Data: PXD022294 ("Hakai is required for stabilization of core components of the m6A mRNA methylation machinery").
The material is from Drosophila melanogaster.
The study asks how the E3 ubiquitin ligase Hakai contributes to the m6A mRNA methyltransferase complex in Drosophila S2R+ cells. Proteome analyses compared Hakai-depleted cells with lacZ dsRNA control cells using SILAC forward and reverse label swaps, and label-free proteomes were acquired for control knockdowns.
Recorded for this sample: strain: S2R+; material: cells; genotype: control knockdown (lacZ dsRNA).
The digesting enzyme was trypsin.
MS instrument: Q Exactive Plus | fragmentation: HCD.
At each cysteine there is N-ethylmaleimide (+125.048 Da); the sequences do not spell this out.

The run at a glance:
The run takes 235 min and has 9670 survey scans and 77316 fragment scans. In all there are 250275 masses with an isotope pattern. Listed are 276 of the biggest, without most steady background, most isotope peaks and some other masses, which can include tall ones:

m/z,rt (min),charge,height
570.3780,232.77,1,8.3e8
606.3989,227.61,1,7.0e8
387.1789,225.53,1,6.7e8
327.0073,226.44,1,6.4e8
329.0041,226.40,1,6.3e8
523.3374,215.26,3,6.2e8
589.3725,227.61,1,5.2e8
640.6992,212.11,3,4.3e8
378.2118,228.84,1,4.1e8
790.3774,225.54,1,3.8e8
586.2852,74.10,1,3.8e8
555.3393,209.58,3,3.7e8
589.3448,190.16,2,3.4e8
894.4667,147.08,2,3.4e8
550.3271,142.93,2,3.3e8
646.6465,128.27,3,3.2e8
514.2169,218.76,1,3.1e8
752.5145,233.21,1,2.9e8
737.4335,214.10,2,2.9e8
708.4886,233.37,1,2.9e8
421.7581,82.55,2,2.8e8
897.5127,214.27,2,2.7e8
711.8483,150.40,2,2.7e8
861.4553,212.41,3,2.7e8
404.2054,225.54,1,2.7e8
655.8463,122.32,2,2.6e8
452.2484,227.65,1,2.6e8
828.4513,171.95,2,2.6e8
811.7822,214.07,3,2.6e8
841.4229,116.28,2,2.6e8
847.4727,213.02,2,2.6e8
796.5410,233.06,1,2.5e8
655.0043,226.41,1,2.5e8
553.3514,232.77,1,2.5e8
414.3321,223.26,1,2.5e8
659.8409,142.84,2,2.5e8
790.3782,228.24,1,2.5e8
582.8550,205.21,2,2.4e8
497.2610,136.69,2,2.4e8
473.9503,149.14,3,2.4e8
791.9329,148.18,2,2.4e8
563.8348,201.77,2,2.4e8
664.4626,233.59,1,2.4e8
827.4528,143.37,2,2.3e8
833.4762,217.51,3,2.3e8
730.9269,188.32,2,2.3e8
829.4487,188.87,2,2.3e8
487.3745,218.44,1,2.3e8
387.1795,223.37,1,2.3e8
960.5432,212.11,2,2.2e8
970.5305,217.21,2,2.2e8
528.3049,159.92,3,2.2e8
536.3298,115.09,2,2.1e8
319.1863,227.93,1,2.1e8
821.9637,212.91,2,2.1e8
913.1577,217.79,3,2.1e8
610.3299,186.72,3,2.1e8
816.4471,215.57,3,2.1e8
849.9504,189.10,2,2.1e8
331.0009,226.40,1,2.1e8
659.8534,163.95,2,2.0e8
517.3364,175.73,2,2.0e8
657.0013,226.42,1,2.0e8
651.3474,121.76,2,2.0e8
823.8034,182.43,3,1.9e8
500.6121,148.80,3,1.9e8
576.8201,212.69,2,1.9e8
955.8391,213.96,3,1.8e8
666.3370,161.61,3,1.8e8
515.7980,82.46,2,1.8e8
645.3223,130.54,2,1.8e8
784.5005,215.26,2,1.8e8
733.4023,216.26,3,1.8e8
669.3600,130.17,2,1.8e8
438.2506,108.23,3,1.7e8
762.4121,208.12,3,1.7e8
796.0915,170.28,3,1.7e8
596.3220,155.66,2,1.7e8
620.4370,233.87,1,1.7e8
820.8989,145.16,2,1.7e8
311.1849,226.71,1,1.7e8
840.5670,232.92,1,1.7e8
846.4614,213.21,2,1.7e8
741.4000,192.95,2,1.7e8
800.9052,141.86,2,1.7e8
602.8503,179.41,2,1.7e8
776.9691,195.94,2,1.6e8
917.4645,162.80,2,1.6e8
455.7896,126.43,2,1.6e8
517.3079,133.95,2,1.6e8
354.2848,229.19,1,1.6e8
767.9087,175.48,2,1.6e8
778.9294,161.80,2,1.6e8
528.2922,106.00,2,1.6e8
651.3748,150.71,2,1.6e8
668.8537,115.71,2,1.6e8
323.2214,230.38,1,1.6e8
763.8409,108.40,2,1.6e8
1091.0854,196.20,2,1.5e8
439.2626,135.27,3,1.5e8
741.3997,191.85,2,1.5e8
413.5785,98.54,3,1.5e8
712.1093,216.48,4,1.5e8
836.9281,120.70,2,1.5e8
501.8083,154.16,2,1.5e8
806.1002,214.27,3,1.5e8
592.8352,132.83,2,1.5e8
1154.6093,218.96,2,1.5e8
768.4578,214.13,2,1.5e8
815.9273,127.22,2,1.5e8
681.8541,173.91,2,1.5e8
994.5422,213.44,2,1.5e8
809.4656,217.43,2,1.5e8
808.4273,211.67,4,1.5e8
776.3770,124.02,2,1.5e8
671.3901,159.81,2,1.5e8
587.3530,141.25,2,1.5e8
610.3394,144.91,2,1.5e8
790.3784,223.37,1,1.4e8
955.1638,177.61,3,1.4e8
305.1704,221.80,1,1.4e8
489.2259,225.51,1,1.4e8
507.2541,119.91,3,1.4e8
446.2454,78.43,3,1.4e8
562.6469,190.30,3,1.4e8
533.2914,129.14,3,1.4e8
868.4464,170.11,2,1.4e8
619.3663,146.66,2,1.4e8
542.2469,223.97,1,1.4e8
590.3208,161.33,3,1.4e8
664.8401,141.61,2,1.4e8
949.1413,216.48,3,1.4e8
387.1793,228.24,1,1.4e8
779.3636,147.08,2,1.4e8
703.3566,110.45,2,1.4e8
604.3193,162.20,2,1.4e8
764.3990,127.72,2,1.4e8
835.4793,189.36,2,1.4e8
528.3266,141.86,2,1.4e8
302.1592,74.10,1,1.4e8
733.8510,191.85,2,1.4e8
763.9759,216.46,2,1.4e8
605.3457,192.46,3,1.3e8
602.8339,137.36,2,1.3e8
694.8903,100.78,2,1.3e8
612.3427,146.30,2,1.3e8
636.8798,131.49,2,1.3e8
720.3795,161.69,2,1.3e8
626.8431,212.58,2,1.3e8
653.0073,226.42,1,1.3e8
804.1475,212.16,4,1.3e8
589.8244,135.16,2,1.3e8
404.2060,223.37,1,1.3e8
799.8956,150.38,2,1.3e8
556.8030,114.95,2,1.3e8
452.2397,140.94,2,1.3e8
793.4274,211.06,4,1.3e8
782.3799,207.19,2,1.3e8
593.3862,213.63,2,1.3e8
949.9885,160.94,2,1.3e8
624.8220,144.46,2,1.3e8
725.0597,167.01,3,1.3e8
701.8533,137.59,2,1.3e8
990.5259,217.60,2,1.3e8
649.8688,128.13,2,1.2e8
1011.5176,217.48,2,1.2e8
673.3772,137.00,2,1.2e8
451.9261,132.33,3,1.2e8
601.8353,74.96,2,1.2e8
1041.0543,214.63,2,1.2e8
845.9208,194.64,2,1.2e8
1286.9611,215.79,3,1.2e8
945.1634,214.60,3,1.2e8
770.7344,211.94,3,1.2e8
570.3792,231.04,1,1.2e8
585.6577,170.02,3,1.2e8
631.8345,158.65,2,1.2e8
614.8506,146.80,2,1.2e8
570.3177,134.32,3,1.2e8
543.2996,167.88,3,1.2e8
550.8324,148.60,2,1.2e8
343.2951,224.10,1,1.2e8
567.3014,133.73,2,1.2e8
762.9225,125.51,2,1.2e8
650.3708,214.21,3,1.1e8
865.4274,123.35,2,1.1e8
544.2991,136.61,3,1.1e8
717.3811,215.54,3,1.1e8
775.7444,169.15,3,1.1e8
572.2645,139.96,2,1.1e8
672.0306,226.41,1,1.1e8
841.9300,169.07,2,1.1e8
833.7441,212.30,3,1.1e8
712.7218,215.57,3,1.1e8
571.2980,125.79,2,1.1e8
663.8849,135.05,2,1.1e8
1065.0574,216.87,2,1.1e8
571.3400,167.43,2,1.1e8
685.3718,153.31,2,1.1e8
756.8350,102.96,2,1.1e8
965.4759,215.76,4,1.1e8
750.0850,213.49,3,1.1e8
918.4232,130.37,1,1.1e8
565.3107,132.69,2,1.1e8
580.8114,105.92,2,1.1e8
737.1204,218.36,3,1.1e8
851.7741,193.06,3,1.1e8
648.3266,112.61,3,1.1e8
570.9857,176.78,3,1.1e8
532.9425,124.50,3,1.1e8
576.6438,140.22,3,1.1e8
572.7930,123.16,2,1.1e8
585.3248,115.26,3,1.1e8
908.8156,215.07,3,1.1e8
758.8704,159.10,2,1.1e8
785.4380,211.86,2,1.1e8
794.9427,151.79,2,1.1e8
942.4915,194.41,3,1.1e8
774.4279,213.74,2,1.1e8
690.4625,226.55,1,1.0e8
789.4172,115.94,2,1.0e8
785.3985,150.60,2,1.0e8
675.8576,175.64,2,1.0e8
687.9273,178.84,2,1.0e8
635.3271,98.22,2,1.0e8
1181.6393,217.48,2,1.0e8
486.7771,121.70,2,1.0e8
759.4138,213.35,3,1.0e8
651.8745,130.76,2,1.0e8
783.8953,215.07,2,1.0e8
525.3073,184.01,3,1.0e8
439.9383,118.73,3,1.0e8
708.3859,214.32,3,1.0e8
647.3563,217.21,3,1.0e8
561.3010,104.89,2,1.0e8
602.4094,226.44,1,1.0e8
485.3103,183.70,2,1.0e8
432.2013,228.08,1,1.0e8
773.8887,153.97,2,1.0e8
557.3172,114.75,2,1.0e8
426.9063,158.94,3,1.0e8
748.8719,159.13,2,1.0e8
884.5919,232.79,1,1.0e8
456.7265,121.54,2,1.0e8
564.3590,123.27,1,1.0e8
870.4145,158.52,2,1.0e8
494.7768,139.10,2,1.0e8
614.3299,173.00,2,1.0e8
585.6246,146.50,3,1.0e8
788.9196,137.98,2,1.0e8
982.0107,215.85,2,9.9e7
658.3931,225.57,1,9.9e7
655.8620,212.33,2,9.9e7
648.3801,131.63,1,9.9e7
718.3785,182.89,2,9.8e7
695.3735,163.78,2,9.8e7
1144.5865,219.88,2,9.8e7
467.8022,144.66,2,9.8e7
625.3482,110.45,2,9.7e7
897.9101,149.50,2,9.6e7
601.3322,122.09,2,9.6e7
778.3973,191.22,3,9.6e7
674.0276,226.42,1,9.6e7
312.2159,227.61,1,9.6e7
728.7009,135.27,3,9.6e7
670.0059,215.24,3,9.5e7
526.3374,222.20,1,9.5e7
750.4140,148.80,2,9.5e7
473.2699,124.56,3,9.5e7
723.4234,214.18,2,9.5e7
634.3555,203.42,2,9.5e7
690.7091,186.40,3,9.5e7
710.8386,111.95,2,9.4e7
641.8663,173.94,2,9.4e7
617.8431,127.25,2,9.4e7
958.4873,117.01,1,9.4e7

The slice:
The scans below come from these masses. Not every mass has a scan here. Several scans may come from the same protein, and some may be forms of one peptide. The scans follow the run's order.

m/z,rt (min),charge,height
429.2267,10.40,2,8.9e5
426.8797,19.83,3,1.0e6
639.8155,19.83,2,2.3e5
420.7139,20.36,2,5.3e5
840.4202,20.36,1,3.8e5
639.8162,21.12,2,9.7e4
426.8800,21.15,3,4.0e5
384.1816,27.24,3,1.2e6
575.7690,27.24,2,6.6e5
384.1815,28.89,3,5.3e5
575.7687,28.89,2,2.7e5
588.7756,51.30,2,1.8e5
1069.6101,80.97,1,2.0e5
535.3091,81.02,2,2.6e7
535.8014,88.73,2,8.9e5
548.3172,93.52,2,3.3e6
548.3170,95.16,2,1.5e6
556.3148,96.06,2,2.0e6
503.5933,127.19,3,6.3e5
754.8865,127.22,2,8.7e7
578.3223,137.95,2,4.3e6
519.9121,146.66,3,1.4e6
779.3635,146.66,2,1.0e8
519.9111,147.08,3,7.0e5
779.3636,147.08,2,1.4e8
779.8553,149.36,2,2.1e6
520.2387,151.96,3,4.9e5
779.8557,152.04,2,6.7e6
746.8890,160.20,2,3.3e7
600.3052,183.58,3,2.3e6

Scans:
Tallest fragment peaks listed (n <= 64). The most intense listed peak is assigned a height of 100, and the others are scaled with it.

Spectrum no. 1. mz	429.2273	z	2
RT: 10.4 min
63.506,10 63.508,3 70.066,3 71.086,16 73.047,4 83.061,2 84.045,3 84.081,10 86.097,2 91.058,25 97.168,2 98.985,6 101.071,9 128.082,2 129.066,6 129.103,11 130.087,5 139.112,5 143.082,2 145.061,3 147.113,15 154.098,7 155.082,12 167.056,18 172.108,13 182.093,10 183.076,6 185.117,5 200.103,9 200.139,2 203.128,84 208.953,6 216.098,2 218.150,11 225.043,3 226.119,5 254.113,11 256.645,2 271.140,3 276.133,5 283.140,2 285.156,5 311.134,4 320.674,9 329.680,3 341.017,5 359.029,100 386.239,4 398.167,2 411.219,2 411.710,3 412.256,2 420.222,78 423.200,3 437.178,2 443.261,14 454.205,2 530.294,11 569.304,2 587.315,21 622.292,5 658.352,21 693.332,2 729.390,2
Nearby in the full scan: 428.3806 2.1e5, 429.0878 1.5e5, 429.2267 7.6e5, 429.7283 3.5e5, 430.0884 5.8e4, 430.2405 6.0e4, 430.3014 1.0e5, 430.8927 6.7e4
Identified fragments: y1 (147.113); y2 (218.150); y4 (386.239); y5 (443.261); y6 (530.294); y7 (587.315); y8 (658.352); y8 2+ (329.680); y9 (729.390); b2 (200.103); b3 (271.140); y1-H2O (129.103); y1-NH3 (130.087); y2-H2O (200.139); y6-H2O 2+ (256.645); y7-H2O (569.304); y7-H2O 2+ (285.156); y8-H2O 2+ (320.674); b2-H2O (182.093); b2-NH3 (183.076); b3-NH3 (254.113); b4-NH3 (311.134); b5-NH3 (398.167); b6-H2O (454.205); b8-H2O (622.292); b9-H2O (693.332); a1 (101.071); a2 (172.108); prec-H2O 2+ (420.222); int(AG) (129.066); int(AA) (143.082); int(GS) (145.061); int(GP) (155.082); int(AGS) (216.098); int(GPA) (226.119); immonium P (70.066); immonium Q-NH3 (84.045); immonium K-NH3 (84.081)
Possible sequences:
  QAAGSGPAAK (99%)
From: Vinculin (Vinc, O46037)

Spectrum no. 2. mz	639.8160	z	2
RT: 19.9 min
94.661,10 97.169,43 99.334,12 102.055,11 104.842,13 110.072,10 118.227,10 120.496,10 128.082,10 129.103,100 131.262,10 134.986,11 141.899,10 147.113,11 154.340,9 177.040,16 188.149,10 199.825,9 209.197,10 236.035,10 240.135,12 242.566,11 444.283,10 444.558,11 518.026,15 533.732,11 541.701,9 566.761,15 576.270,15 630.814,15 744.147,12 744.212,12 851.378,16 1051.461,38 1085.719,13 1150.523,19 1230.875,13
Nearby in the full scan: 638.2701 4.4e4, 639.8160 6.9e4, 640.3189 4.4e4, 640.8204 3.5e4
Identified fragments: y1 (147.113); y7 (851.378); y9 (1051.461); y10 (1150.523); b10 2+ (566.761); y1-H2O (129.103); prec-H2O 2+ (630.814); immonium E (102.055); immonium H (110.072)
Possible sequences:
  KVAEGCPGHQK (85%)
From: Vinculin (Vinc, O46037)

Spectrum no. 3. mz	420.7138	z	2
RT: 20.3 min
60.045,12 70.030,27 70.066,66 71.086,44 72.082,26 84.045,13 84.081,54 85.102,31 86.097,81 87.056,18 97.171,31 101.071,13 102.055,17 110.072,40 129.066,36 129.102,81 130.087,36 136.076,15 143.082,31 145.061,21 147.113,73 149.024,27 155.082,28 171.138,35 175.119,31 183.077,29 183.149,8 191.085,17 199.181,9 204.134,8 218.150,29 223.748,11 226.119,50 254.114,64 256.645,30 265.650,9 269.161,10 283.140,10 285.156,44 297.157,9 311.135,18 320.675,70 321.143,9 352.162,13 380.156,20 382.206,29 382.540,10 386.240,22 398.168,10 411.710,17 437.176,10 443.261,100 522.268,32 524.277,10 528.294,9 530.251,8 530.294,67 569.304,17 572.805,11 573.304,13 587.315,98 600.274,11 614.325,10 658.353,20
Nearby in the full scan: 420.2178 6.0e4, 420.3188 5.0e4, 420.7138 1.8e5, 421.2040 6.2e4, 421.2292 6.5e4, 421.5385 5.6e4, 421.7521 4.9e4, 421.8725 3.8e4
Relative to scan 1, the neutral mass is about 17.03 Da lighter. Shared peaks include scan 1's y1, y2, y4, y5, y6, y7 and y8. Shifted by that mass: that scan's b2 to 183.077, b3 to 254.114.
Identified fragments: y1 (147.113); y2 (218.150); y4 (386.240); y5 (443.261); y6 (530.294); y6 2+ (265.650); y7 (587.315); y8 (658.353); b2 (183.077); b3 (254.114); b4 (311.135); b5 (398.168); y1-H2O (129.102); y1-NH3 (130.087); y6-H2O 2+ (256.645); y7-H2O (569.304); y7-H2O 2+ (285.156); y8-H2O 2+ (320.675); b5-H2O (380.156); b6-H2O (437.176); a1 (84.045); a2 (155.082); a3 (226.119); a4 (283.140); prec-H2O 2+ (411.710); int(AG) (129.066); int(AA) (143.082); int(GS) (145.061); int(GPAA) (297.157); immonium S (60.045); immonium P (70.066); immonium K-NH3 (84.081); immonium Q (101.071)
Possible sequences:
  (pyro)-QAAGSGPAAK (99%)
From: Vinculin (Vinc, O46037)

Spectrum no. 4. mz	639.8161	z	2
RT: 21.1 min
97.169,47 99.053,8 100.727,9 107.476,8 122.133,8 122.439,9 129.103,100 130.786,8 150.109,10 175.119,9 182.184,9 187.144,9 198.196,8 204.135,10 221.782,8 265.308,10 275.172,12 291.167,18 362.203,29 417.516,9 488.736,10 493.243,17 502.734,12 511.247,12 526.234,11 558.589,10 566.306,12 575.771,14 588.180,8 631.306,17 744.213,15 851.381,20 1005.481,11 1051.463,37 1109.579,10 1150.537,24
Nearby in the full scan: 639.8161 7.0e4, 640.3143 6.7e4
Same precursor as scan 2. The peaks in common include scan 2's y7, y9 and y10.
Identified fragments: y2 (275.172); y5 (566.306); y7 (851.381); y9 (1051.463); y9 2+ (526.234); y10 (1150.537); y10 2+ (575.771); b9 2+ (502.734); y1-H2O (129.103); prec-NH3 2+ (631.306)
Possible sequences:
  KVAEGCPGHQK (90%)
From: Vinculin (Vinc, O46037)

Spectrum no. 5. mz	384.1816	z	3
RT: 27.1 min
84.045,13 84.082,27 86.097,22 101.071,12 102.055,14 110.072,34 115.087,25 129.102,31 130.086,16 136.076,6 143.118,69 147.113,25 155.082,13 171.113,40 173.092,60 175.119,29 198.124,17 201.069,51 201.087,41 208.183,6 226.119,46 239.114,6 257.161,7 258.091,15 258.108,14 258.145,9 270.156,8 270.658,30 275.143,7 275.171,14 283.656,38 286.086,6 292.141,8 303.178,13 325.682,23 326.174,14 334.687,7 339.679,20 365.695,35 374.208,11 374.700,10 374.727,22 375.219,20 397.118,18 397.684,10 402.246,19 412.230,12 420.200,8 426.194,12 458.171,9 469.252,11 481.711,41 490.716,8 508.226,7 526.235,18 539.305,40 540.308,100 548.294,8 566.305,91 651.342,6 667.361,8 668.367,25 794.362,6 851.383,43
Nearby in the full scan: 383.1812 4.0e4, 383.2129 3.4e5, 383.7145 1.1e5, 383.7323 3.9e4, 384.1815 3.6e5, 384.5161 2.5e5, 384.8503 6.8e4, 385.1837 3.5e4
Against scan 4, the neutral mass is about 128.09 Da lighter. Shared peaks include scan 4's y2, y5, y7 and y9 2+.
Identified fragments: y1 (147.113); y2 (275.171); y3 (412.230); y4 (469.252); y5 (566.305); y5 2+ (283.656); y6 (794.362); y6 2+ (397.684); y7 (851.383); y7 2+ (426.194); y8 2+ (490.716); y9 2+ (526.235); b2 (171.113); y1-H2O (129.102); y1-NH3 (130.086); y2-H2O (257.161); y2-NH3 (258.145); y5-NH3 2+ (275.143); y8-H2O 2+ (481.711); a2 (143.118); int(AEG) (258.108); int(PGH) (292.141); int(PGHQ) (420.200); immonium E-H2O (84.045); immonium K-NH3 (84.082); immonium Q (101.071); immonium E (102.055); immonium H (110.072)
Possible sequences:
  VAEGCPGHQK (99%)
From: Vinculin (Vinc, O46037)

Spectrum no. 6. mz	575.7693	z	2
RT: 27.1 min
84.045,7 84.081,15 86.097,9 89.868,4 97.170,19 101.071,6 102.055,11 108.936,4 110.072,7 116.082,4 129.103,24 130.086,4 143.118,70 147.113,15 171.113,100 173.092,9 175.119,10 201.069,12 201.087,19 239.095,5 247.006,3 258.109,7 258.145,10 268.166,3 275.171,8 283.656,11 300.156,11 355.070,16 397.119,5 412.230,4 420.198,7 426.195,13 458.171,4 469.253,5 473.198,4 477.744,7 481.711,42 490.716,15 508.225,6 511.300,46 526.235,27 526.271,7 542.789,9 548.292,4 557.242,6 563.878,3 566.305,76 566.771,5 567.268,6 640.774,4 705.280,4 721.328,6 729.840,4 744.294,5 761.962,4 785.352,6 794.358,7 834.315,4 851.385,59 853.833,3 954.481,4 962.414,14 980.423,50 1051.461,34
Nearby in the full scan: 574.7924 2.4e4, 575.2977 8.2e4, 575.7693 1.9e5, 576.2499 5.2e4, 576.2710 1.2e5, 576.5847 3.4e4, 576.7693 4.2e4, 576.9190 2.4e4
The same neutral mass as scan 5, at another charge and at about the same time. The peaks in common include scan 5's y4, y5, y5 2+, y6, y7, y7 2+, y8 2+ and y9 2+.
Identified fragments: y1 (147.113); y2 (275.171); y3 (412.230); y4 (469.253); y5 (566.305); y5 2+ (283.656); y6 (794.358); y7 (851.385); y7 2+ (426.195); y8 (980.423); y8 2+ (490.716); y9 (1051.461); y9 2+ (526.235); b2 (171.113); b3 (300.156); y1-H2O (129.103); y1-NH3 (130.086); y2-NH3 (258.145); y8-H2O (962.414); y8-H2O 2+ (481.711); a2 (143.118); int(AE-CO) (173.092); int(AE) (201.087); int(AEG) (258.109); int(PGHQ) (420.198); immonium E-H2O (84.045); immonium K-NH3 (84.081); immonium Q (101.071); immonium E (102.055); immonium H (110.072)
Possible sequences:
  VAEGCPGHQK (99%)
From: Vinculin (Vinc, O46037)

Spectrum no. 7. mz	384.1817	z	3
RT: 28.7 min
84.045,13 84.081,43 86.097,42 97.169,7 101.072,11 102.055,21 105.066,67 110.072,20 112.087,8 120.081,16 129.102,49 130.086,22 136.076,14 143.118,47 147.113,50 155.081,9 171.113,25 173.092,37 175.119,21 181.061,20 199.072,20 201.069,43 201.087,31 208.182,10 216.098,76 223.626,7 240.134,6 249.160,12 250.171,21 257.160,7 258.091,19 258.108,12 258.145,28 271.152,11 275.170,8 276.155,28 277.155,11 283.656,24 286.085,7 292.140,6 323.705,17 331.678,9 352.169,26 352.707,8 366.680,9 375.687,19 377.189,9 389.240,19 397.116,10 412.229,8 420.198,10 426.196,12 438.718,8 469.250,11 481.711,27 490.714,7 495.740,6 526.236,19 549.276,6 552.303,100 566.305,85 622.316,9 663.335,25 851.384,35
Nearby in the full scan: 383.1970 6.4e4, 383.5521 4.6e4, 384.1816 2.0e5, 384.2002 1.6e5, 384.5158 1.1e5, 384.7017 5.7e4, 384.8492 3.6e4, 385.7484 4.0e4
Same precursor as scan 5, but 2 min later. Recurring here: scan 5's y3, y4, y5, y5 2+, y7, y7 2+, y8 2+ and y9 2+.
Identified fragments: y1 (147.113); y2 (275.170); y3 (412.229); y4 (469.250); y5 (566.305); y5 2+ (283.656); y7 (851.384); y7 2+ (426.196); y8 2+ (490.714); y9 2+ (526.236); b2 (171.113); y1-H2O (129.102); y1-NH3 (130.086); y2-H2O (257.160); y2-NH3 (258.145); y5-NH3 (549.276); y8-H2O 2+ (481.711); a2 (143.118); int(AEG) (258.108); int(PGH) (292.140); int(PGHQ) (420.198); immonium E-H2O (84.045); immonium K-NH3 (84.081); immonium Q (101.072); immonium E (102.055); immonium H (110.072)
Possible sequences:
  VAEGCPGHQK (99%)
From: Vinculin (Vinc, O46037)

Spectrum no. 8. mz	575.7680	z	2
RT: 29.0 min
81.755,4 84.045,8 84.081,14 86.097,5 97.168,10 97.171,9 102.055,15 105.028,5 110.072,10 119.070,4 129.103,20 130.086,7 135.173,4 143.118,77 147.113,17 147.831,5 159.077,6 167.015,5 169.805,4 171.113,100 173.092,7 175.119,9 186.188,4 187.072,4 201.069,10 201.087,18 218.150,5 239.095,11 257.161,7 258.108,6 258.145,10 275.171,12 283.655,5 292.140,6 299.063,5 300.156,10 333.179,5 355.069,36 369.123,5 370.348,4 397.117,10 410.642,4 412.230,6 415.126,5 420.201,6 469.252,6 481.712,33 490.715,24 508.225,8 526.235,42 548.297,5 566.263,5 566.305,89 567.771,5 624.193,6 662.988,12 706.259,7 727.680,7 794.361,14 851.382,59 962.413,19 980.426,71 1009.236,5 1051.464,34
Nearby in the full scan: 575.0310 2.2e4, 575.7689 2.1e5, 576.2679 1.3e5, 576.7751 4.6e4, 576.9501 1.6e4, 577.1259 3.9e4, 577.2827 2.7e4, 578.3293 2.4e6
Same neutral mass as scan 5, in a different charge state, but 2 min later. Recurring here: scan 5's y3, y4, y5, y5 2+, y6, y7, y8 2+ and y9 2+.
Identified fragments: y1 (147.113); y2 (275.171); y3 (412.230); y4 (469.252); y5 (566.305); y5 2+ (283.655); y6 (794.361); y7 (851.382); y8 (980.426); y8 2+ (490.715); y9 (1051.464); y9 2+ (526.235); b2 (171.113); b3 (300.156); y1-H2O (129.103); y1-NH3 (130.086); y2-H2O (257.161); y2-NH3 (258.145); y8-H2O (962.413); y8-H2O 2+ (481.712); a2 (143.118); int(EG-CO) (159.077); int(AE-CO) (173.092); int(EG) (187.072); int(AE) (201.087); int(AEG) (258.108); int(PGH) (292.140); int(EGC-H2O) (397.117); int(EGC) (415.126); int(PGHQ) (420.201); immonium E-H2O (84.045); immonium K-NH3 (84.081); immonium E (102.055); immonium H (110.072)
Possible sequences:
  VAEGCPGHQK (99%)
From: Vinculin (Vinc, O46037)

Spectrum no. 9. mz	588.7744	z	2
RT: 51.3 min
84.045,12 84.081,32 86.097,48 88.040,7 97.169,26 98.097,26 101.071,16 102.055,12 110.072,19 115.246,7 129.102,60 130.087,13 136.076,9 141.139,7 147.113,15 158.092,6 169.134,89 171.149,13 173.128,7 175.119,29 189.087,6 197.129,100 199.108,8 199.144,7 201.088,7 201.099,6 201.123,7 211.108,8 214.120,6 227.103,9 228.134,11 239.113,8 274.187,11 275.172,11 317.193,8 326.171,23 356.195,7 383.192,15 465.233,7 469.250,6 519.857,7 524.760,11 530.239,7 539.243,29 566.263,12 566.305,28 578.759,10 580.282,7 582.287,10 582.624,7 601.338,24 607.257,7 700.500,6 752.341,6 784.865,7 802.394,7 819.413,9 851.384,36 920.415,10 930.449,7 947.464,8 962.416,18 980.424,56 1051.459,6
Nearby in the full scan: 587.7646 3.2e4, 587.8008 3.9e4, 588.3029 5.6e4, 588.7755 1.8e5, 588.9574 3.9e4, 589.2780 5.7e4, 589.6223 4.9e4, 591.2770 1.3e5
Relative to scan 6, this peptide measures about 26.01 Da heavier. Shared peaks include that scan's y1, y2, y4, y5, y7, y8 and y9. Moved by the same mass: scan 6's b2 to 197.129, b3 to 326.171.
Identified fragments: y1 (147.113); y2 (275.172); y4 (469.250); y5 (566.305); y7 (851.384); y8 (980.424); y9 (1051.459); b2 (197.129); b3 (326.171); b4 (383.192); y1-H2O (129.102); y1-NH3 (130.087); y8-H2O (962.416); a1 (98.097); a2 (169.134); int(AE) (201.088); immonium E-H2O (84.045); immonium K-NH3 (84.081); immonium Q (101.071); immonium E (102.055); immonium H (110.072)
Possible sequences:
  (+26)-VAEGCPGHQK (75%)
From: Vinculin (Vinc, O46037), if the peptide is right

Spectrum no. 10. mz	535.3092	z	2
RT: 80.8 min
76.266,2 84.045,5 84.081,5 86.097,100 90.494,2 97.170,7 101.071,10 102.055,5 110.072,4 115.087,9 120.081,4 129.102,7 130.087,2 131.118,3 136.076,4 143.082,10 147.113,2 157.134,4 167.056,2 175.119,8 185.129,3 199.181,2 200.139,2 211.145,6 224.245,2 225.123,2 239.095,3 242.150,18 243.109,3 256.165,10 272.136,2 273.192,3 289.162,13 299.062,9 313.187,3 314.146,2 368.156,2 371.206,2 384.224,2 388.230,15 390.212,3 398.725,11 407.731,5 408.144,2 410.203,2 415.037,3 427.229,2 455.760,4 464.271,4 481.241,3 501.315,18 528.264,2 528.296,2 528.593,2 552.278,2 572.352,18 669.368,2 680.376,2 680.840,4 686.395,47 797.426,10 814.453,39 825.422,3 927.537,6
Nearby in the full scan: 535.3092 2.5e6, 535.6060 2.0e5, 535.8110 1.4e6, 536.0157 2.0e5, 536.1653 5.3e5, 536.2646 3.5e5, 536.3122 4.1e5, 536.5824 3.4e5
Identified fragments: y1 (175.119); y2 (289.162); y3 (388.230); y4 (501.315); y5 (572.352); y6 (686.395); y7 (814.453); y7 2+ (407.731); y8 (927.537); y8 2+ (464.271); b2 (143.082); b3 (256.165); b4 (384.224); y2-NH3 (272.136); y3-NH3 (371.206); y6-NH3 (669.368); y7-NH3 (797.426); y8-NH3 2+ (455.760); b5-NH3 (481.241); b6-NH3 (552.278); a2 (115.087); int(AI-CO) (157.134); int(AI) (185.129); int(IQ) (242.150); int(QN) (243.109); int(AIQ) (313.187); int(QNA) (314.146); int(AIQN) (427.229); immonium Q-NH3 (84.045); immonium L/I (86.097); immonium Q (101.071)
Possible sequences:
  AAIQNALVNR (99%)
From: Vinculin (Vinc, O46037)

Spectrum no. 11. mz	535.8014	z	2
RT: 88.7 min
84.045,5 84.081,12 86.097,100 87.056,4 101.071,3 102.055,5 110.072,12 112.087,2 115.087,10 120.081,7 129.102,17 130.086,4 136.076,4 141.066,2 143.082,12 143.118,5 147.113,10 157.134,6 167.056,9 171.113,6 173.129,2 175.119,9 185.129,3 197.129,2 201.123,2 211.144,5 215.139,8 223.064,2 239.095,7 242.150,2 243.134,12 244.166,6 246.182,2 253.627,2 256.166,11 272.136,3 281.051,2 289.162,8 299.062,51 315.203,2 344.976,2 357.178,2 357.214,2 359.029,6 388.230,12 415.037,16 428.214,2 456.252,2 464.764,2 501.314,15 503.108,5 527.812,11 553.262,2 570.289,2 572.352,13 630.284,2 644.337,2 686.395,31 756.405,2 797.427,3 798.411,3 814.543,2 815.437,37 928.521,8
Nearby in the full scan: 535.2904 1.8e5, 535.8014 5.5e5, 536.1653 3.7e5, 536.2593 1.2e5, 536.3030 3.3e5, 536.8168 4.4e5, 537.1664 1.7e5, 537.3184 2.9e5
Against scan 10, the neutral mass is about 0.98 Da heavier. Recurring here: scan 10's b2, b3, y1, y2, y3, y4, y5 and y6. Shifted by that mass, divided by the ion's charge: that scan's y7 to 815.437, y8 to 928.521, y8 2+ to 464.764.
Identified fragments: y1 (175.119); y2 (289.162); y3 (388.230); y4 (501.314); y5 (572.352); y6 (686.395); y7 (815.437); y8 (928.521); y8 2+ (464.764); b2 (143.082); b3 (256.166); b6 (570.289); y2-NH3 (272.136); y7-NH3 (798.411); y8-NH3 2+ (456.252); b6-NH3 (553.262); a2 (115.087); int(AI-CO) (157.134); int(AI) (185.129); int(IQ(deam)-CO) (215.139); int(IQ(deam)) (243.134); int(IQ(deam)N) (357.178); int(AIQ(deam)N) (428.214); immonium L/I (86.097); immonium N (87.056); immonium R-NH3 (112.087)
Possible sequences:
  AAIQ(deam)NALVNR (99%)
From: Vinculin (Vinc, O46037)

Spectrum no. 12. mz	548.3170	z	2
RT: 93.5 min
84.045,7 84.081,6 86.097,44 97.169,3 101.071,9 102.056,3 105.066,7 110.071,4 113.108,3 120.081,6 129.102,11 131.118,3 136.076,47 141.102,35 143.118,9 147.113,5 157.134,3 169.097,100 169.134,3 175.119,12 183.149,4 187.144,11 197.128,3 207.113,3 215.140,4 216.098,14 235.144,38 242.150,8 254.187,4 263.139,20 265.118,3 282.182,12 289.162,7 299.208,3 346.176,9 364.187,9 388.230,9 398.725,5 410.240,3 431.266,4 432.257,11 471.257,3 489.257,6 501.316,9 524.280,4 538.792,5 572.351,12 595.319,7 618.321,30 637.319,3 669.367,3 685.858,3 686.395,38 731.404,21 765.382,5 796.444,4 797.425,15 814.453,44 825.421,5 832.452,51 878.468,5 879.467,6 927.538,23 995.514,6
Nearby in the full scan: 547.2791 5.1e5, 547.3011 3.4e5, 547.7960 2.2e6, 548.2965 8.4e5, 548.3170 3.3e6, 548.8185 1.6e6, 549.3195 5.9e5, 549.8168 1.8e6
Compared with scan 10, this peptide measures about 26.02 Da heavier. Recurring here: scan 10's y1, y2, y3, y4, y5, y6, y7 and y8. Moved by the same mass: that scan's b2 to 169.097, b3 to 282.182, b4 to 410.240.
Identified fragments: y1 (175.119); y2 (289.162); y3 (388.230); y4 (501.316); y5 (572.351); y6 (686.395); y7 (814.453); y8 (927.538); b2 (169.097); b3 (282.182); b4 (410.240); b5 (524.280); b6 (595.319); y6-NH3 (669.367); y7-NH3 (797.425); a2 (141.102); a3 (254.187); int(IQ) (242.150); immonium Q-NH3 (84.045); immonium L/I (86.097); immonium Q (101.071)
Possible sequences:
  (+26)-AAIQNALVNR (85%)
From: Vinculin (Vinc, O46037)

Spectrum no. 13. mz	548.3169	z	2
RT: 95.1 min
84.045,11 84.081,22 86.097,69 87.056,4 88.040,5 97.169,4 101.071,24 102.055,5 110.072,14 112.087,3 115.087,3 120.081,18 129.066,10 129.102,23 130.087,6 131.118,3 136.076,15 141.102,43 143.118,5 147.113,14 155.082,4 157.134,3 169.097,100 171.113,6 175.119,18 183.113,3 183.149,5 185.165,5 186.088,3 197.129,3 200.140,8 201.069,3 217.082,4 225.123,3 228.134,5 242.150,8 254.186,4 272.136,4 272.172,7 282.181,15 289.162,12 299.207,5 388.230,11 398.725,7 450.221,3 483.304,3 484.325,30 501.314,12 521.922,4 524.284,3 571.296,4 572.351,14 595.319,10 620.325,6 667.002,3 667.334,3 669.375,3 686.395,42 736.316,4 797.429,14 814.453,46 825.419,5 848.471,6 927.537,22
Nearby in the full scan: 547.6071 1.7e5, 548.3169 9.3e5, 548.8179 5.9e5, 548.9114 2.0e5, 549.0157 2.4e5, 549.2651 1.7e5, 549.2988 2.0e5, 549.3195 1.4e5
Same precursor as scan 12, but 2 min later. Recurring here: that scan's y1, y2, y3, y4, y5, y6, y7 and y8.
Identified fragments: y1 (175.119); y2 (289.162); y3 (388.230); y4 (501.314); y5 (572.351); y6 (686.395); y7 (814.453); y8 (927.537); b2 (169.097); b3 (282.181); b5 (524.284); b6 (595.319); y2-NH3 (272.136); y4-H2O (483.304); y7-NH3 (797.429); a2 (141.102); a3 (254.186); int(NA) (186.088); int(IQ) (242.150); immonium Q-NH3 (84.045); immonium L/I (86.097); immonium N (87.056); immonium Q (101.071); immonium R-NH3 (112.087)
Possible sequences:
  (+26)-AAIQNALVNR (85%)
From: Vinculin (Vinc, O46037)

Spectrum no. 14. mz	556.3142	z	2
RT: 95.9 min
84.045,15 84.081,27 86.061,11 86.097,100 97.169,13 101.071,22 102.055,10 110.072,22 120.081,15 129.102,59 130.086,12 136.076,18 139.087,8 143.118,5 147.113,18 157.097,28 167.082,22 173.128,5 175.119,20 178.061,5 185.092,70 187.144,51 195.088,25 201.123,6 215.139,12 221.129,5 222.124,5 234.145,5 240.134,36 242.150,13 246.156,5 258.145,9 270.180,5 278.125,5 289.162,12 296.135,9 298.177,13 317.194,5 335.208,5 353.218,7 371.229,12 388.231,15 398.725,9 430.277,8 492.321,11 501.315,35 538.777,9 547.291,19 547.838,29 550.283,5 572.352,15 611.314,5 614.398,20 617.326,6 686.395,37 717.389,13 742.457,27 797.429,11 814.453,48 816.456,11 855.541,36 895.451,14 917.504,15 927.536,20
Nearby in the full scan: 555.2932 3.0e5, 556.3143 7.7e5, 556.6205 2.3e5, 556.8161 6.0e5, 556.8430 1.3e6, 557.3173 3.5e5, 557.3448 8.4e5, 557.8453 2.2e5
Against scan 10, this peptide measures about 42.01 Da heavier. Shared peaks include that scan's y1, y2, y3, y4, y5, y6, y7 and y8. Shifted by that mass: scan 10's b2 to 185.092, b3 to 298.177.
Identified fragments: y1 (175.119); y2 (289.162); y3 (388.231); y4 (501.315); y5 (572.352); y6 (686.395); y7 (814.453); y8 (927.536); b2 (185.092); b3 (298.177); b6 (611.314); y7-NH3 (797.429); b2-H2O (167.082); a1 (86.061); a2 (157.097); a3 (270.180); int(IQ) (242.150); immonium Q-NH3 (84.045); immonium L/I (86.097); immonium Q (101.071)
Possible sequences:
  (ac)-AAIQNALVNR (85%)
From: Vinculin (Vinc, O46037)

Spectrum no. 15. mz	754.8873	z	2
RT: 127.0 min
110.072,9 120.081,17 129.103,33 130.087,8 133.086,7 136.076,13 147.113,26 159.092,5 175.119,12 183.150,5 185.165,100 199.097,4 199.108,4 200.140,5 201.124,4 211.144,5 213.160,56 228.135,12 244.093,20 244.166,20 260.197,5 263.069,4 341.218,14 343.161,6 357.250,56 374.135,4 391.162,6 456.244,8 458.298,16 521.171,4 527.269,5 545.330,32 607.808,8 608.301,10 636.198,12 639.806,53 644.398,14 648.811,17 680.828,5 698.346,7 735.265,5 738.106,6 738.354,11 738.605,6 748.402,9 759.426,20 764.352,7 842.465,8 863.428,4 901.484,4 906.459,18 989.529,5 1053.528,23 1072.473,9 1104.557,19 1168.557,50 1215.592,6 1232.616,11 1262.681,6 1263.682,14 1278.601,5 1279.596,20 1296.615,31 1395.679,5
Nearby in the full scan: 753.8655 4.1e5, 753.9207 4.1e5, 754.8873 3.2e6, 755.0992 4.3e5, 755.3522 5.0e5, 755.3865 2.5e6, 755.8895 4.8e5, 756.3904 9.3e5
Identified fragments: y1 (147.113); y2 (260.197); y3 (357.250); y4 (458.298); y5 (545.330); y6 (644.398); y7 (759.426); y8 (906.459); y9 (1053.528); y9 2+ (527.269); y10 (1168.557); y11 (1296.615); y11 2+ (648.811); y12 (1395.679); y12 2+ (698.346); b2 (213.160); b3 (341.218); b4 (456.244); y1-H2O (129.103); y1-NH3 (130.087); y8-CH4SO (842.465); y9-CH4SO (989.529); y10-CH4SO (1104.557); y11-CH4SO (1232.616); y11-H2O (1278.601); y11-NH3 (1279.596); y11-H2O 2+ (639.806); a2 (185.165); int(PL-CO) (183.150); int(TP) (199.108); int(VQ-CO) (200.140); int(PL) (211.144); int(VQ) (228.135); int(QD) (244.093); int(M(ox)D) (263.069); int(VQD) (343.161); int(QDF) (391.162); immonium F (120.081)
Possible sequences:
  IVQDFM(ox)DVSTPLK (99%)
From: Vinculin (Vinc, O46037)

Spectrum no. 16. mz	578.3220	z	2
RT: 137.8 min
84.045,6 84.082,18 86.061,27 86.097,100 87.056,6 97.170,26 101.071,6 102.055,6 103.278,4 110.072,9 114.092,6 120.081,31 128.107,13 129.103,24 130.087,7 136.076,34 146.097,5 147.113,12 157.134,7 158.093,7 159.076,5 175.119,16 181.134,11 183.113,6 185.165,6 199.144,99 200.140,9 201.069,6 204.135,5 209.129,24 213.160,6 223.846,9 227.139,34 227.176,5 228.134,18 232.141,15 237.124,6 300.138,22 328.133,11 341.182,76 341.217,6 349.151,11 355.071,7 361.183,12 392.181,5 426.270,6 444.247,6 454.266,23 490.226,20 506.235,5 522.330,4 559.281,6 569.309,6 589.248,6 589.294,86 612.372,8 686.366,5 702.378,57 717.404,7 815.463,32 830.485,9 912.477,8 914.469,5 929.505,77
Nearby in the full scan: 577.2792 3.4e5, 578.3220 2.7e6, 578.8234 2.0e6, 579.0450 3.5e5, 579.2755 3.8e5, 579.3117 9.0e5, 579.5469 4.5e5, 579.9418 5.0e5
Identified fragments: y1 (175.119); y2 (232.141); y3 (361.183); y4 (490.226); y5 (589.294); y6 (702.378); y7 (815.463); y8 (929.505); b2 (227.139); b3 (341.182); b4 (454.266); y1-NH3 (158.093); y8-NH3 (912.477); b2-H2O (209.129); a1 (86.061); a2 (199.144); a4 (426.270); int(IV-CO) (185.165); int(IN-CO) (200.140); int(IV) (213.160); int(LI) (227.176); int(IN) (228.134); int(INL) (341.217); immonium E-H2O (84.045); immonium L/I (86.097); immonium N (87.056); immonium E (102.055)
Possible sequences:
  (ac)-AINLIVEEGR (85%)
From: Vinculin (Vinc, O46037)

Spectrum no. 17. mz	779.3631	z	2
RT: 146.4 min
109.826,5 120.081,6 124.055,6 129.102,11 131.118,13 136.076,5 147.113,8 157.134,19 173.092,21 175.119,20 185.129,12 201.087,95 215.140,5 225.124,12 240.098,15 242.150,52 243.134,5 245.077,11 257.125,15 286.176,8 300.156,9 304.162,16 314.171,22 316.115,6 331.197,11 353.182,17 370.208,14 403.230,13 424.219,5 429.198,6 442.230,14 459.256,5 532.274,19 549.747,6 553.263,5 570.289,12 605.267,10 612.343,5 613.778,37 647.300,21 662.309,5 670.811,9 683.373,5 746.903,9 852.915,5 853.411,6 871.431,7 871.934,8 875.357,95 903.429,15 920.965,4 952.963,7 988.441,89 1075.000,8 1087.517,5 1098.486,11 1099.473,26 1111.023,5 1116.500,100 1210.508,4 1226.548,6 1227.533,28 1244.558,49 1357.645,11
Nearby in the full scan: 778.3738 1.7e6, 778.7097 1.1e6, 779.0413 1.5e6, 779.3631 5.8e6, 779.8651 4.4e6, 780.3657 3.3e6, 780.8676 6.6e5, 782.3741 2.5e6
Identified fragments: y1 (175.119); y2 (304.162); y3 (403.230); y4 (532.274); y5 (647.300); y6 (875.357); y7 (988.441); y8 (1116.500); y9 (1244.558); y10 (1357.645); b2 (201.087); b3 (314.171); b4 (442.230); b5 (570.289); b6 (683.373); y8-H2O (1098.486); y8-NH3 (1099.473); y8-H2O 2+ (549.747); y9-H2O (1226.548); y9-NH3 (1227.533); y9-H2O 2+ (613.778); y10-NH3 2+ (670.811); b4-H2O (424.219); b5-NH3 (553.263); a2 (173.092); a3 (286.176); int(EI-CO) (215.140); int(EI-H2O) (225.124); int(IQ) (242.150); int(EI) (243.134); int(DE) (245.077); int(QQ) (257.125); int(IQQ) (370.208)
Possible sequences:
  AEIQQLCDEVER (99%)
From: Vinculin (Vinc, O46037)

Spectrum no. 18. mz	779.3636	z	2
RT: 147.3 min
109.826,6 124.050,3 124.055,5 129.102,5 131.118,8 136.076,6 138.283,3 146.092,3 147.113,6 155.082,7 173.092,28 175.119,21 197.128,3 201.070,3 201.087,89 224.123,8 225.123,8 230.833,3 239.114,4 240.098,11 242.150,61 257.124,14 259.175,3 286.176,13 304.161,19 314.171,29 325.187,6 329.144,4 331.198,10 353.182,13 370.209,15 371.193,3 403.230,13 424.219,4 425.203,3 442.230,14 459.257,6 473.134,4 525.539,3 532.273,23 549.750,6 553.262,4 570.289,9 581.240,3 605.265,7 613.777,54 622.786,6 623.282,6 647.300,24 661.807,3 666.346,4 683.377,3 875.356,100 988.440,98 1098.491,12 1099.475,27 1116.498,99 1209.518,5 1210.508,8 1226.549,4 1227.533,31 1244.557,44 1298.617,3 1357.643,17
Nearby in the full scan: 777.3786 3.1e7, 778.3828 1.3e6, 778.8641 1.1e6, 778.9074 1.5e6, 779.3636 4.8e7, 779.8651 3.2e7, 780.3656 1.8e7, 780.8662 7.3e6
Same precursor as scan 17. Recurring here: that scan's y3, y4, y5, y6, y7, y8, y9 and y10.
Identified fragments: y1 (175.119); y2 (304.161); y3 (403.230); y4 (532.273); y5 (647.300); y6 (875.356); y7 (988.440); y8 (1116.498); y9 (1244.557); y9 2+ (622.786); y10 (1357.643); b2 (201.087); b3 (314.171); b4 (442.230); b5 (570.289); b6 (683.377); y8-H2O (1098.491); y8-NH3 (1099.475); y8-H2O 2+ (549.750); y9-H2O (1226.549); y9-NH3 (1227.533); y9-H2O 2+ (613.777); b4-H2O (424.219); b4-NH3 (425.203); b5-NH3 (553.262); b6-NH3 (666.346); a2 (173.092); a3 (286.176); int(IQ) (242.150); int(QQ) (257.124); int(EIQ-H2O) (353.182); int(IQQ) (370.209); int(EIQ) (371.193); int(CDE) (473.134); y9 2+ M+1 (623.282)
Possible sequences:
  AEIQQLCDEVER (99%)
From: Vinculin (Vinc, O46037)

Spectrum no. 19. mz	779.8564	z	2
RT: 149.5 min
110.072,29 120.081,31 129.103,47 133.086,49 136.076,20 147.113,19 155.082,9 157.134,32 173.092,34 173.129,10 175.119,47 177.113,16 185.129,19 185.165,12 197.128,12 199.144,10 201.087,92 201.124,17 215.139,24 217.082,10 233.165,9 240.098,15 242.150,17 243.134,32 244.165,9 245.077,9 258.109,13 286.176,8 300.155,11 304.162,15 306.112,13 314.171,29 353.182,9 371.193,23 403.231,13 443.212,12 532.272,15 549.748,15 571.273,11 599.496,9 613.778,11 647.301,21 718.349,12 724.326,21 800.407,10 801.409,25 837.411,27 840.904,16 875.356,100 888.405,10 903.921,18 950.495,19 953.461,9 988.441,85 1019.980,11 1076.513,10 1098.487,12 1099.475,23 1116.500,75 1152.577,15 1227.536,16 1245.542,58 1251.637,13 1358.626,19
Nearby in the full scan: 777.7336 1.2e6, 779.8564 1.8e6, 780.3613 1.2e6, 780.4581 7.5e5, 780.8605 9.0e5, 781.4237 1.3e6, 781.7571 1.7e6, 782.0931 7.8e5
Compared with scan 18, the neutral mass is about 0.99 Da heavier. The peaks in common include that scan's y1, y2, y3, y4, y5, y6, y7 and y8. Moved by the same mass: that scan's b4 to 443.212, b5 to 571.273, y9 to 1245.542, y10 to 1358.626.
Identified fragments: y1 (175.119); y2 (304.162); y3 (403.231); y4 (532.272); y5 (647.301); y6 (875.356); y7 (988.441); y8 (1116.500); y9 (1245.542); y10 (1358.626); b2 (201.087); b3 (314.171); b4 (443.212); b5 (571.273); y8-H2O (1098.487); y8-NH3 (1099.475); y8-H2O 2+ (549.748); y9-H2O (1227.536); a2 (173.092); a3 (286.176); int(EI-CO) (215.139); int(DE-CO) (217.082); int(QL) (242.150); int(EI) (243.134); int(DE) (245.077); int(Q(deam)Q) (258.109); int(IQ(deam)Q) (371.193)
Possible sequences:
  AEIQ(deam)QLCDEVER (99%)
From: Vinculin (Vinc, O46037)

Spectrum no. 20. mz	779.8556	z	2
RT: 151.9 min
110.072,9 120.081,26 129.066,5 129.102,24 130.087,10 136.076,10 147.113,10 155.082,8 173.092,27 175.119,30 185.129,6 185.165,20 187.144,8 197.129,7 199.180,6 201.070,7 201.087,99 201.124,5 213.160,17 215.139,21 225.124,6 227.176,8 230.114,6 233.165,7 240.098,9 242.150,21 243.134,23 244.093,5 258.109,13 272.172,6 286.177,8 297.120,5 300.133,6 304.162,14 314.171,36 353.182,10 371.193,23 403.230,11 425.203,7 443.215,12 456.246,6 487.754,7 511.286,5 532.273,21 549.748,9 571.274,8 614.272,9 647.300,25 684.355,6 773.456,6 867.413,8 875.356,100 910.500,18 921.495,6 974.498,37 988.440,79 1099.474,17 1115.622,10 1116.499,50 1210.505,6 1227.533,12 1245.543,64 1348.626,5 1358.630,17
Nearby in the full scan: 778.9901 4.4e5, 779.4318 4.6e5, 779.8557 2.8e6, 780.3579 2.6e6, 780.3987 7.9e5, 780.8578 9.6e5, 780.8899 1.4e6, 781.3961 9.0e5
The same precursor as scan 19, but 2 min later. Shared peaks include that scan's y3, y4, y5, y6, y7, y8, y9 and y10.
Identified fragments: y1 (175.119); y2 (304.162); y3 (403.230); y4 (532.273); y5 (647.300); y6 (875.356); y7 (988.440); y8 (1116.499); y9 (1245.543); y10 (1358.630); b2 (201.087); b3 (314.171); b4 (443.215); b5 (571.274); b6 (684.355); y8-NH3 (1099.474); y8-H2O 2+ (549.748); y9-H2O (1227.533); y9-H2O 2+ (614.272); b4-H2O (425.203); a2 (173.092); a3 (286.177); int(EI-CO) (215.139); int(EI-H2O) (225.124); int(Q(deam)Q-CO) (230.114); int(QL) (242.150); int(EI) (243.134); int(Q(deam)Q) (258.109); int(IQ(deam)Q) (371.193)
Possible sequences:
  AEIQ(deam)QLCDEVER (99%)
From: Vinculin (Vinc, O46037)

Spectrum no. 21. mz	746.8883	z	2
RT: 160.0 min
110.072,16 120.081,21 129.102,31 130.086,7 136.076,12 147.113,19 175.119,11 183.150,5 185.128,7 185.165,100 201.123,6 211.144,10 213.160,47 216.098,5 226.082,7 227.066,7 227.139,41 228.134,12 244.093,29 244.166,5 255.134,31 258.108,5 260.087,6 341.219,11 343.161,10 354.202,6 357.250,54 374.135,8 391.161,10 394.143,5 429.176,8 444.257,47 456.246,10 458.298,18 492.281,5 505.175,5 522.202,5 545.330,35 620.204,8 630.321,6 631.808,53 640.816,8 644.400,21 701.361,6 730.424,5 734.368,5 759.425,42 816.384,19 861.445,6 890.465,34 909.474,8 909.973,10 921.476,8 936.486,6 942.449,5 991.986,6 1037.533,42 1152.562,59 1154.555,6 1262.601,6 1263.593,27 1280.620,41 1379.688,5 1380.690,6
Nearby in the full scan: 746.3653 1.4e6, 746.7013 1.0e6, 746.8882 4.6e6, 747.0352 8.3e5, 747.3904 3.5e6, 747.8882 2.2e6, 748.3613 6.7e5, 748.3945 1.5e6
Relative to scan 15, the neutral mass is about 16.00 Da lighter. The peaks in common include that scan's b3, b4, y1, y3, y4, y5, y6 and y7. Shifted by that mass, divided by the ion's charge: that scan's y8 to 890.465, y9 to 1037.533, y10 to 1152.562, y11 to 1280.620, y11 2+ to 640.816.
Identified fragments: y1 (147.113); y3 (357.250); y4 (458.298); y5 (545.330); y6 (644.400); y7 (759.425); y8 (890.465); y9 (1037.533); y10 (1152.562); y11 (1280.620); y11 2+ (640.816); y12 (1379.688); b2 (213.160); b3 (341.219); b4 (456.246); y1-H2O (129.102); y1-NH3 (130.086); y11-H2O (1262.601); y11-NH3 (1263.593); y11-H2O 2+ (631.808); a2 (185.165); int(PL-CO) (183.150); int(PL) (211.144); int(QD-CO) (216.098); int(VQ) (228.134); int(QD) (244.093); int(VQD) (343.161); int(QDF) (391.161); int(DFM) (394.143); int(QDFM) (522.202); immonium F (120.081); y12 M+1 (1380.690)
Possible sequences:
  IVQDFMDVSTPLK (99%)
From: Vinculin (Vinc, O46037)

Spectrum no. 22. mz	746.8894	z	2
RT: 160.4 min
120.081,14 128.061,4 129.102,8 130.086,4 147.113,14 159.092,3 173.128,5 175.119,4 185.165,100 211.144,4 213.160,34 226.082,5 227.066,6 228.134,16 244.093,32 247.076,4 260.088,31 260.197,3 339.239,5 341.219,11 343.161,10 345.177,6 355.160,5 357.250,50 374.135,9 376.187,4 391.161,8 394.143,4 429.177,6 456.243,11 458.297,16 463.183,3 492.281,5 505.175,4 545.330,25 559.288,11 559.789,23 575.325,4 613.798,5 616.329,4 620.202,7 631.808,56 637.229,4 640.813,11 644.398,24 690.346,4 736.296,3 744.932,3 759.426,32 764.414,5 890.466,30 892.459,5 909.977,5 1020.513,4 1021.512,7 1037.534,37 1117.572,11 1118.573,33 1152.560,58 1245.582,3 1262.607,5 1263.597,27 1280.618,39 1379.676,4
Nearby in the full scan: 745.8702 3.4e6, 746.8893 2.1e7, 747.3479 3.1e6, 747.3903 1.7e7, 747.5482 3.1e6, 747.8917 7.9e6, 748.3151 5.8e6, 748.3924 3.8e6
The same precursor as scan 21 and at about the same time. Recurring here: scan 21's y6, y7, y8, y9, y10, y11, y11 2+ and y12.
Identified fragments: y1 (147.113); y2 (260.197); y3 (357.250); y4 (458.297); y5 (545.330); y6 (644.398); y7 (759.426); y8 (890.466); y9 (1037.534); y10 (1152.560); y11 (1280.618); y11 2+ (640.813); y12 (1379.676); y12 2+ (690.346); b2 (213.160); b3 (341.219); b4 (456.243); y1-H2O (129.102); y1-NH3 (130.086); y3-H2O (339.239); y9-NH3 (1020.513); y11-H2O (1262.607); y11-NH3 (1263.597); y11-H2O 2+ (631.808); a2 (185.165); int(PL) (211.144); int(VQ) (228.134); int(QD) (244.093); int(MD) (247.076); int(VQD) (343.161); int(QDF) (391.161); int(DFM) (394.143); immonium F (120.081)
Possible sequences:
  IVQDFMDVSTPLK (99%)
From: Vinculin (Vinc, O46037)

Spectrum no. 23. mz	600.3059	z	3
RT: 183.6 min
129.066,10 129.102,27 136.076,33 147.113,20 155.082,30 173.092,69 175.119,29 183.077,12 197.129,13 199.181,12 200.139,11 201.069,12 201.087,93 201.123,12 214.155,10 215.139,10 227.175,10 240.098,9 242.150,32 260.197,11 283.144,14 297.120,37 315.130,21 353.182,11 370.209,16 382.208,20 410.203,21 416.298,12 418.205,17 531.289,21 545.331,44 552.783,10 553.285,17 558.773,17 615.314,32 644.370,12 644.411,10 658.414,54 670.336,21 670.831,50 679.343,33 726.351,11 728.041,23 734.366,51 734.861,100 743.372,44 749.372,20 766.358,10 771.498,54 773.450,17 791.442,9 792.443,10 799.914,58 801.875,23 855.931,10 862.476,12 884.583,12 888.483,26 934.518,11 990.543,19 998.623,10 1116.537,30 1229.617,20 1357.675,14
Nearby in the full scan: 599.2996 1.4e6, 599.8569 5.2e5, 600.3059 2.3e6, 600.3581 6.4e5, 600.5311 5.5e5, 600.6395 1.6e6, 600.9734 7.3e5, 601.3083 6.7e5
Against scan 18, this peptide measures about 241.18 Da heavier. The peaks in common include scan 18's b2. Moved by the same mass: that scan's y1 to 416.298 (y3 here), y3 to 644.411 (y5 here), y4 to 773.450 (y6 here), y5 to 888.483 (y7 here), y6 to 1116.537 (y8 here).
Identified fragments: y1 (147.113); y2 (260.197); y3 (416.298); y5 (644.411); y6 (773.450); y7 (888.483); y8 (1116.537); y8 2+ (558.773); y9 (1229.617); y9 2+ (615.314); y10 (1357.675); y10 2+ (679.343); y11 2+ (743.372); y12 2+ (799.914); b2 (201.087); y1-H2O (129.102); y3-NH3 2+ (200.139); y10-H2O 2+ (670.336); y10-NH3 2+ (670.831); y11-H2O 2+ (734.366); y11-NH3 2+ (734.861); b2-H2O (183.077); a2 (173.092); int(IQ-CO) (214.155); int(IQ) (242.150); int(IQQ) (370.209)
Possible sequences:
  AEIQQLCDEVERLK (99%)
From: Vinculin (Vinc, O46037)

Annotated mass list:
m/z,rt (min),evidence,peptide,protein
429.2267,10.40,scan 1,QAAGSGPAAK,Vinc
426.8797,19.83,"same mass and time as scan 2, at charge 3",KVAEGCPGHQK,Vinc
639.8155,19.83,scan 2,KVAEGCPGHQK,Vinc
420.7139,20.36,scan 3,(pyro)-QAAGSGPAAK,Vinc
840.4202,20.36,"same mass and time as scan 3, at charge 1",(pyro)-QAAGSGPAAK,Vinc
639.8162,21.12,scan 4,KVAEGCPGHQK,Vinc
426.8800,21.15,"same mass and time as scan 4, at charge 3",KVAEGCPGHQK,Vinc
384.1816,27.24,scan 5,VAEGCPGHQK,Vinc
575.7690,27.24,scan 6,VAEGCPGHQK,Vinc
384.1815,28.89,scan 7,VAEGCPGHQK,Vinc
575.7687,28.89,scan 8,VAEGCPGHQK,Vinc
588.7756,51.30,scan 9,(+26)-VAEGCPGHQK (uncertain),"Vinc, if the peptide is right"
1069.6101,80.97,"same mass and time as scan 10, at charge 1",AAIQNALVNR,Vinc
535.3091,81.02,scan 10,AAIQNALVNR,Vinc
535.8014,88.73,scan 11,AAIQ(deam)NALVNR,Vinc
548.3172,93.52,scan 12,(+26)-AAIQNALVNR,Vinc
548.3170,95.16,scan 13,(+26)-AAIQNALVNR,Vinc
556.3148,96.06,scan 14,(ac)-AAIQNALVNR,Vinc
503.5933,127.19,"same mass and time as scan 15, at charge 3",IVQDFM(ox)DVSTPLK,Vinc
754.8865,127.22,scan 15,IVQDFM(ox)DVSTPLK,Vinc
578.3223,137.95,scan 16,(ac)-AINLIVEEGR,Vinc
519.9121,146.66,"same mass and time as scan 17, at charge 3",AEIQQLCDEVER,Vinc
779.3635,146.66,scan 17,AEIQQLCDEVER,Vinc
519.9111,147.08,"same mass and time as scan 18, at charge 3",AEIQQLCDEVER,Vinc
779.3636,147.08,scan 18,AEIQQLCDEVER,Vinc
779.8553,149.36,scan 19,AEIQ(deam)QLCDEVER,Vinc
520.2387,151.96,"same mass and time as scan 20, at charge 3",AEIQ(deam)QLCDEVER,Vinc
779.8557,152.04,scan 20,AEIQ(deam)QLCDEVER,Vinc
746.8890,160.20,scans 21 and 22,IVQDFMDVSTPLK,Vinc
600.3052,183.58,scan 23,AEIQQLCDEVERLK,Vinc

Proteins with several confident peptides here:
- Scans 1, 2, 3, 4, 5, 6, 7, 8, 10, 11, 12, 13, 14, 15, 16, 17, 18, 19, 20, 21, 22 and 23: 8 peptides of Vinculin (Vinc, O46037). These scans cover residues 410-444, 446-455 and 470-492 of its 961 residues. Scan 9 may belong here too.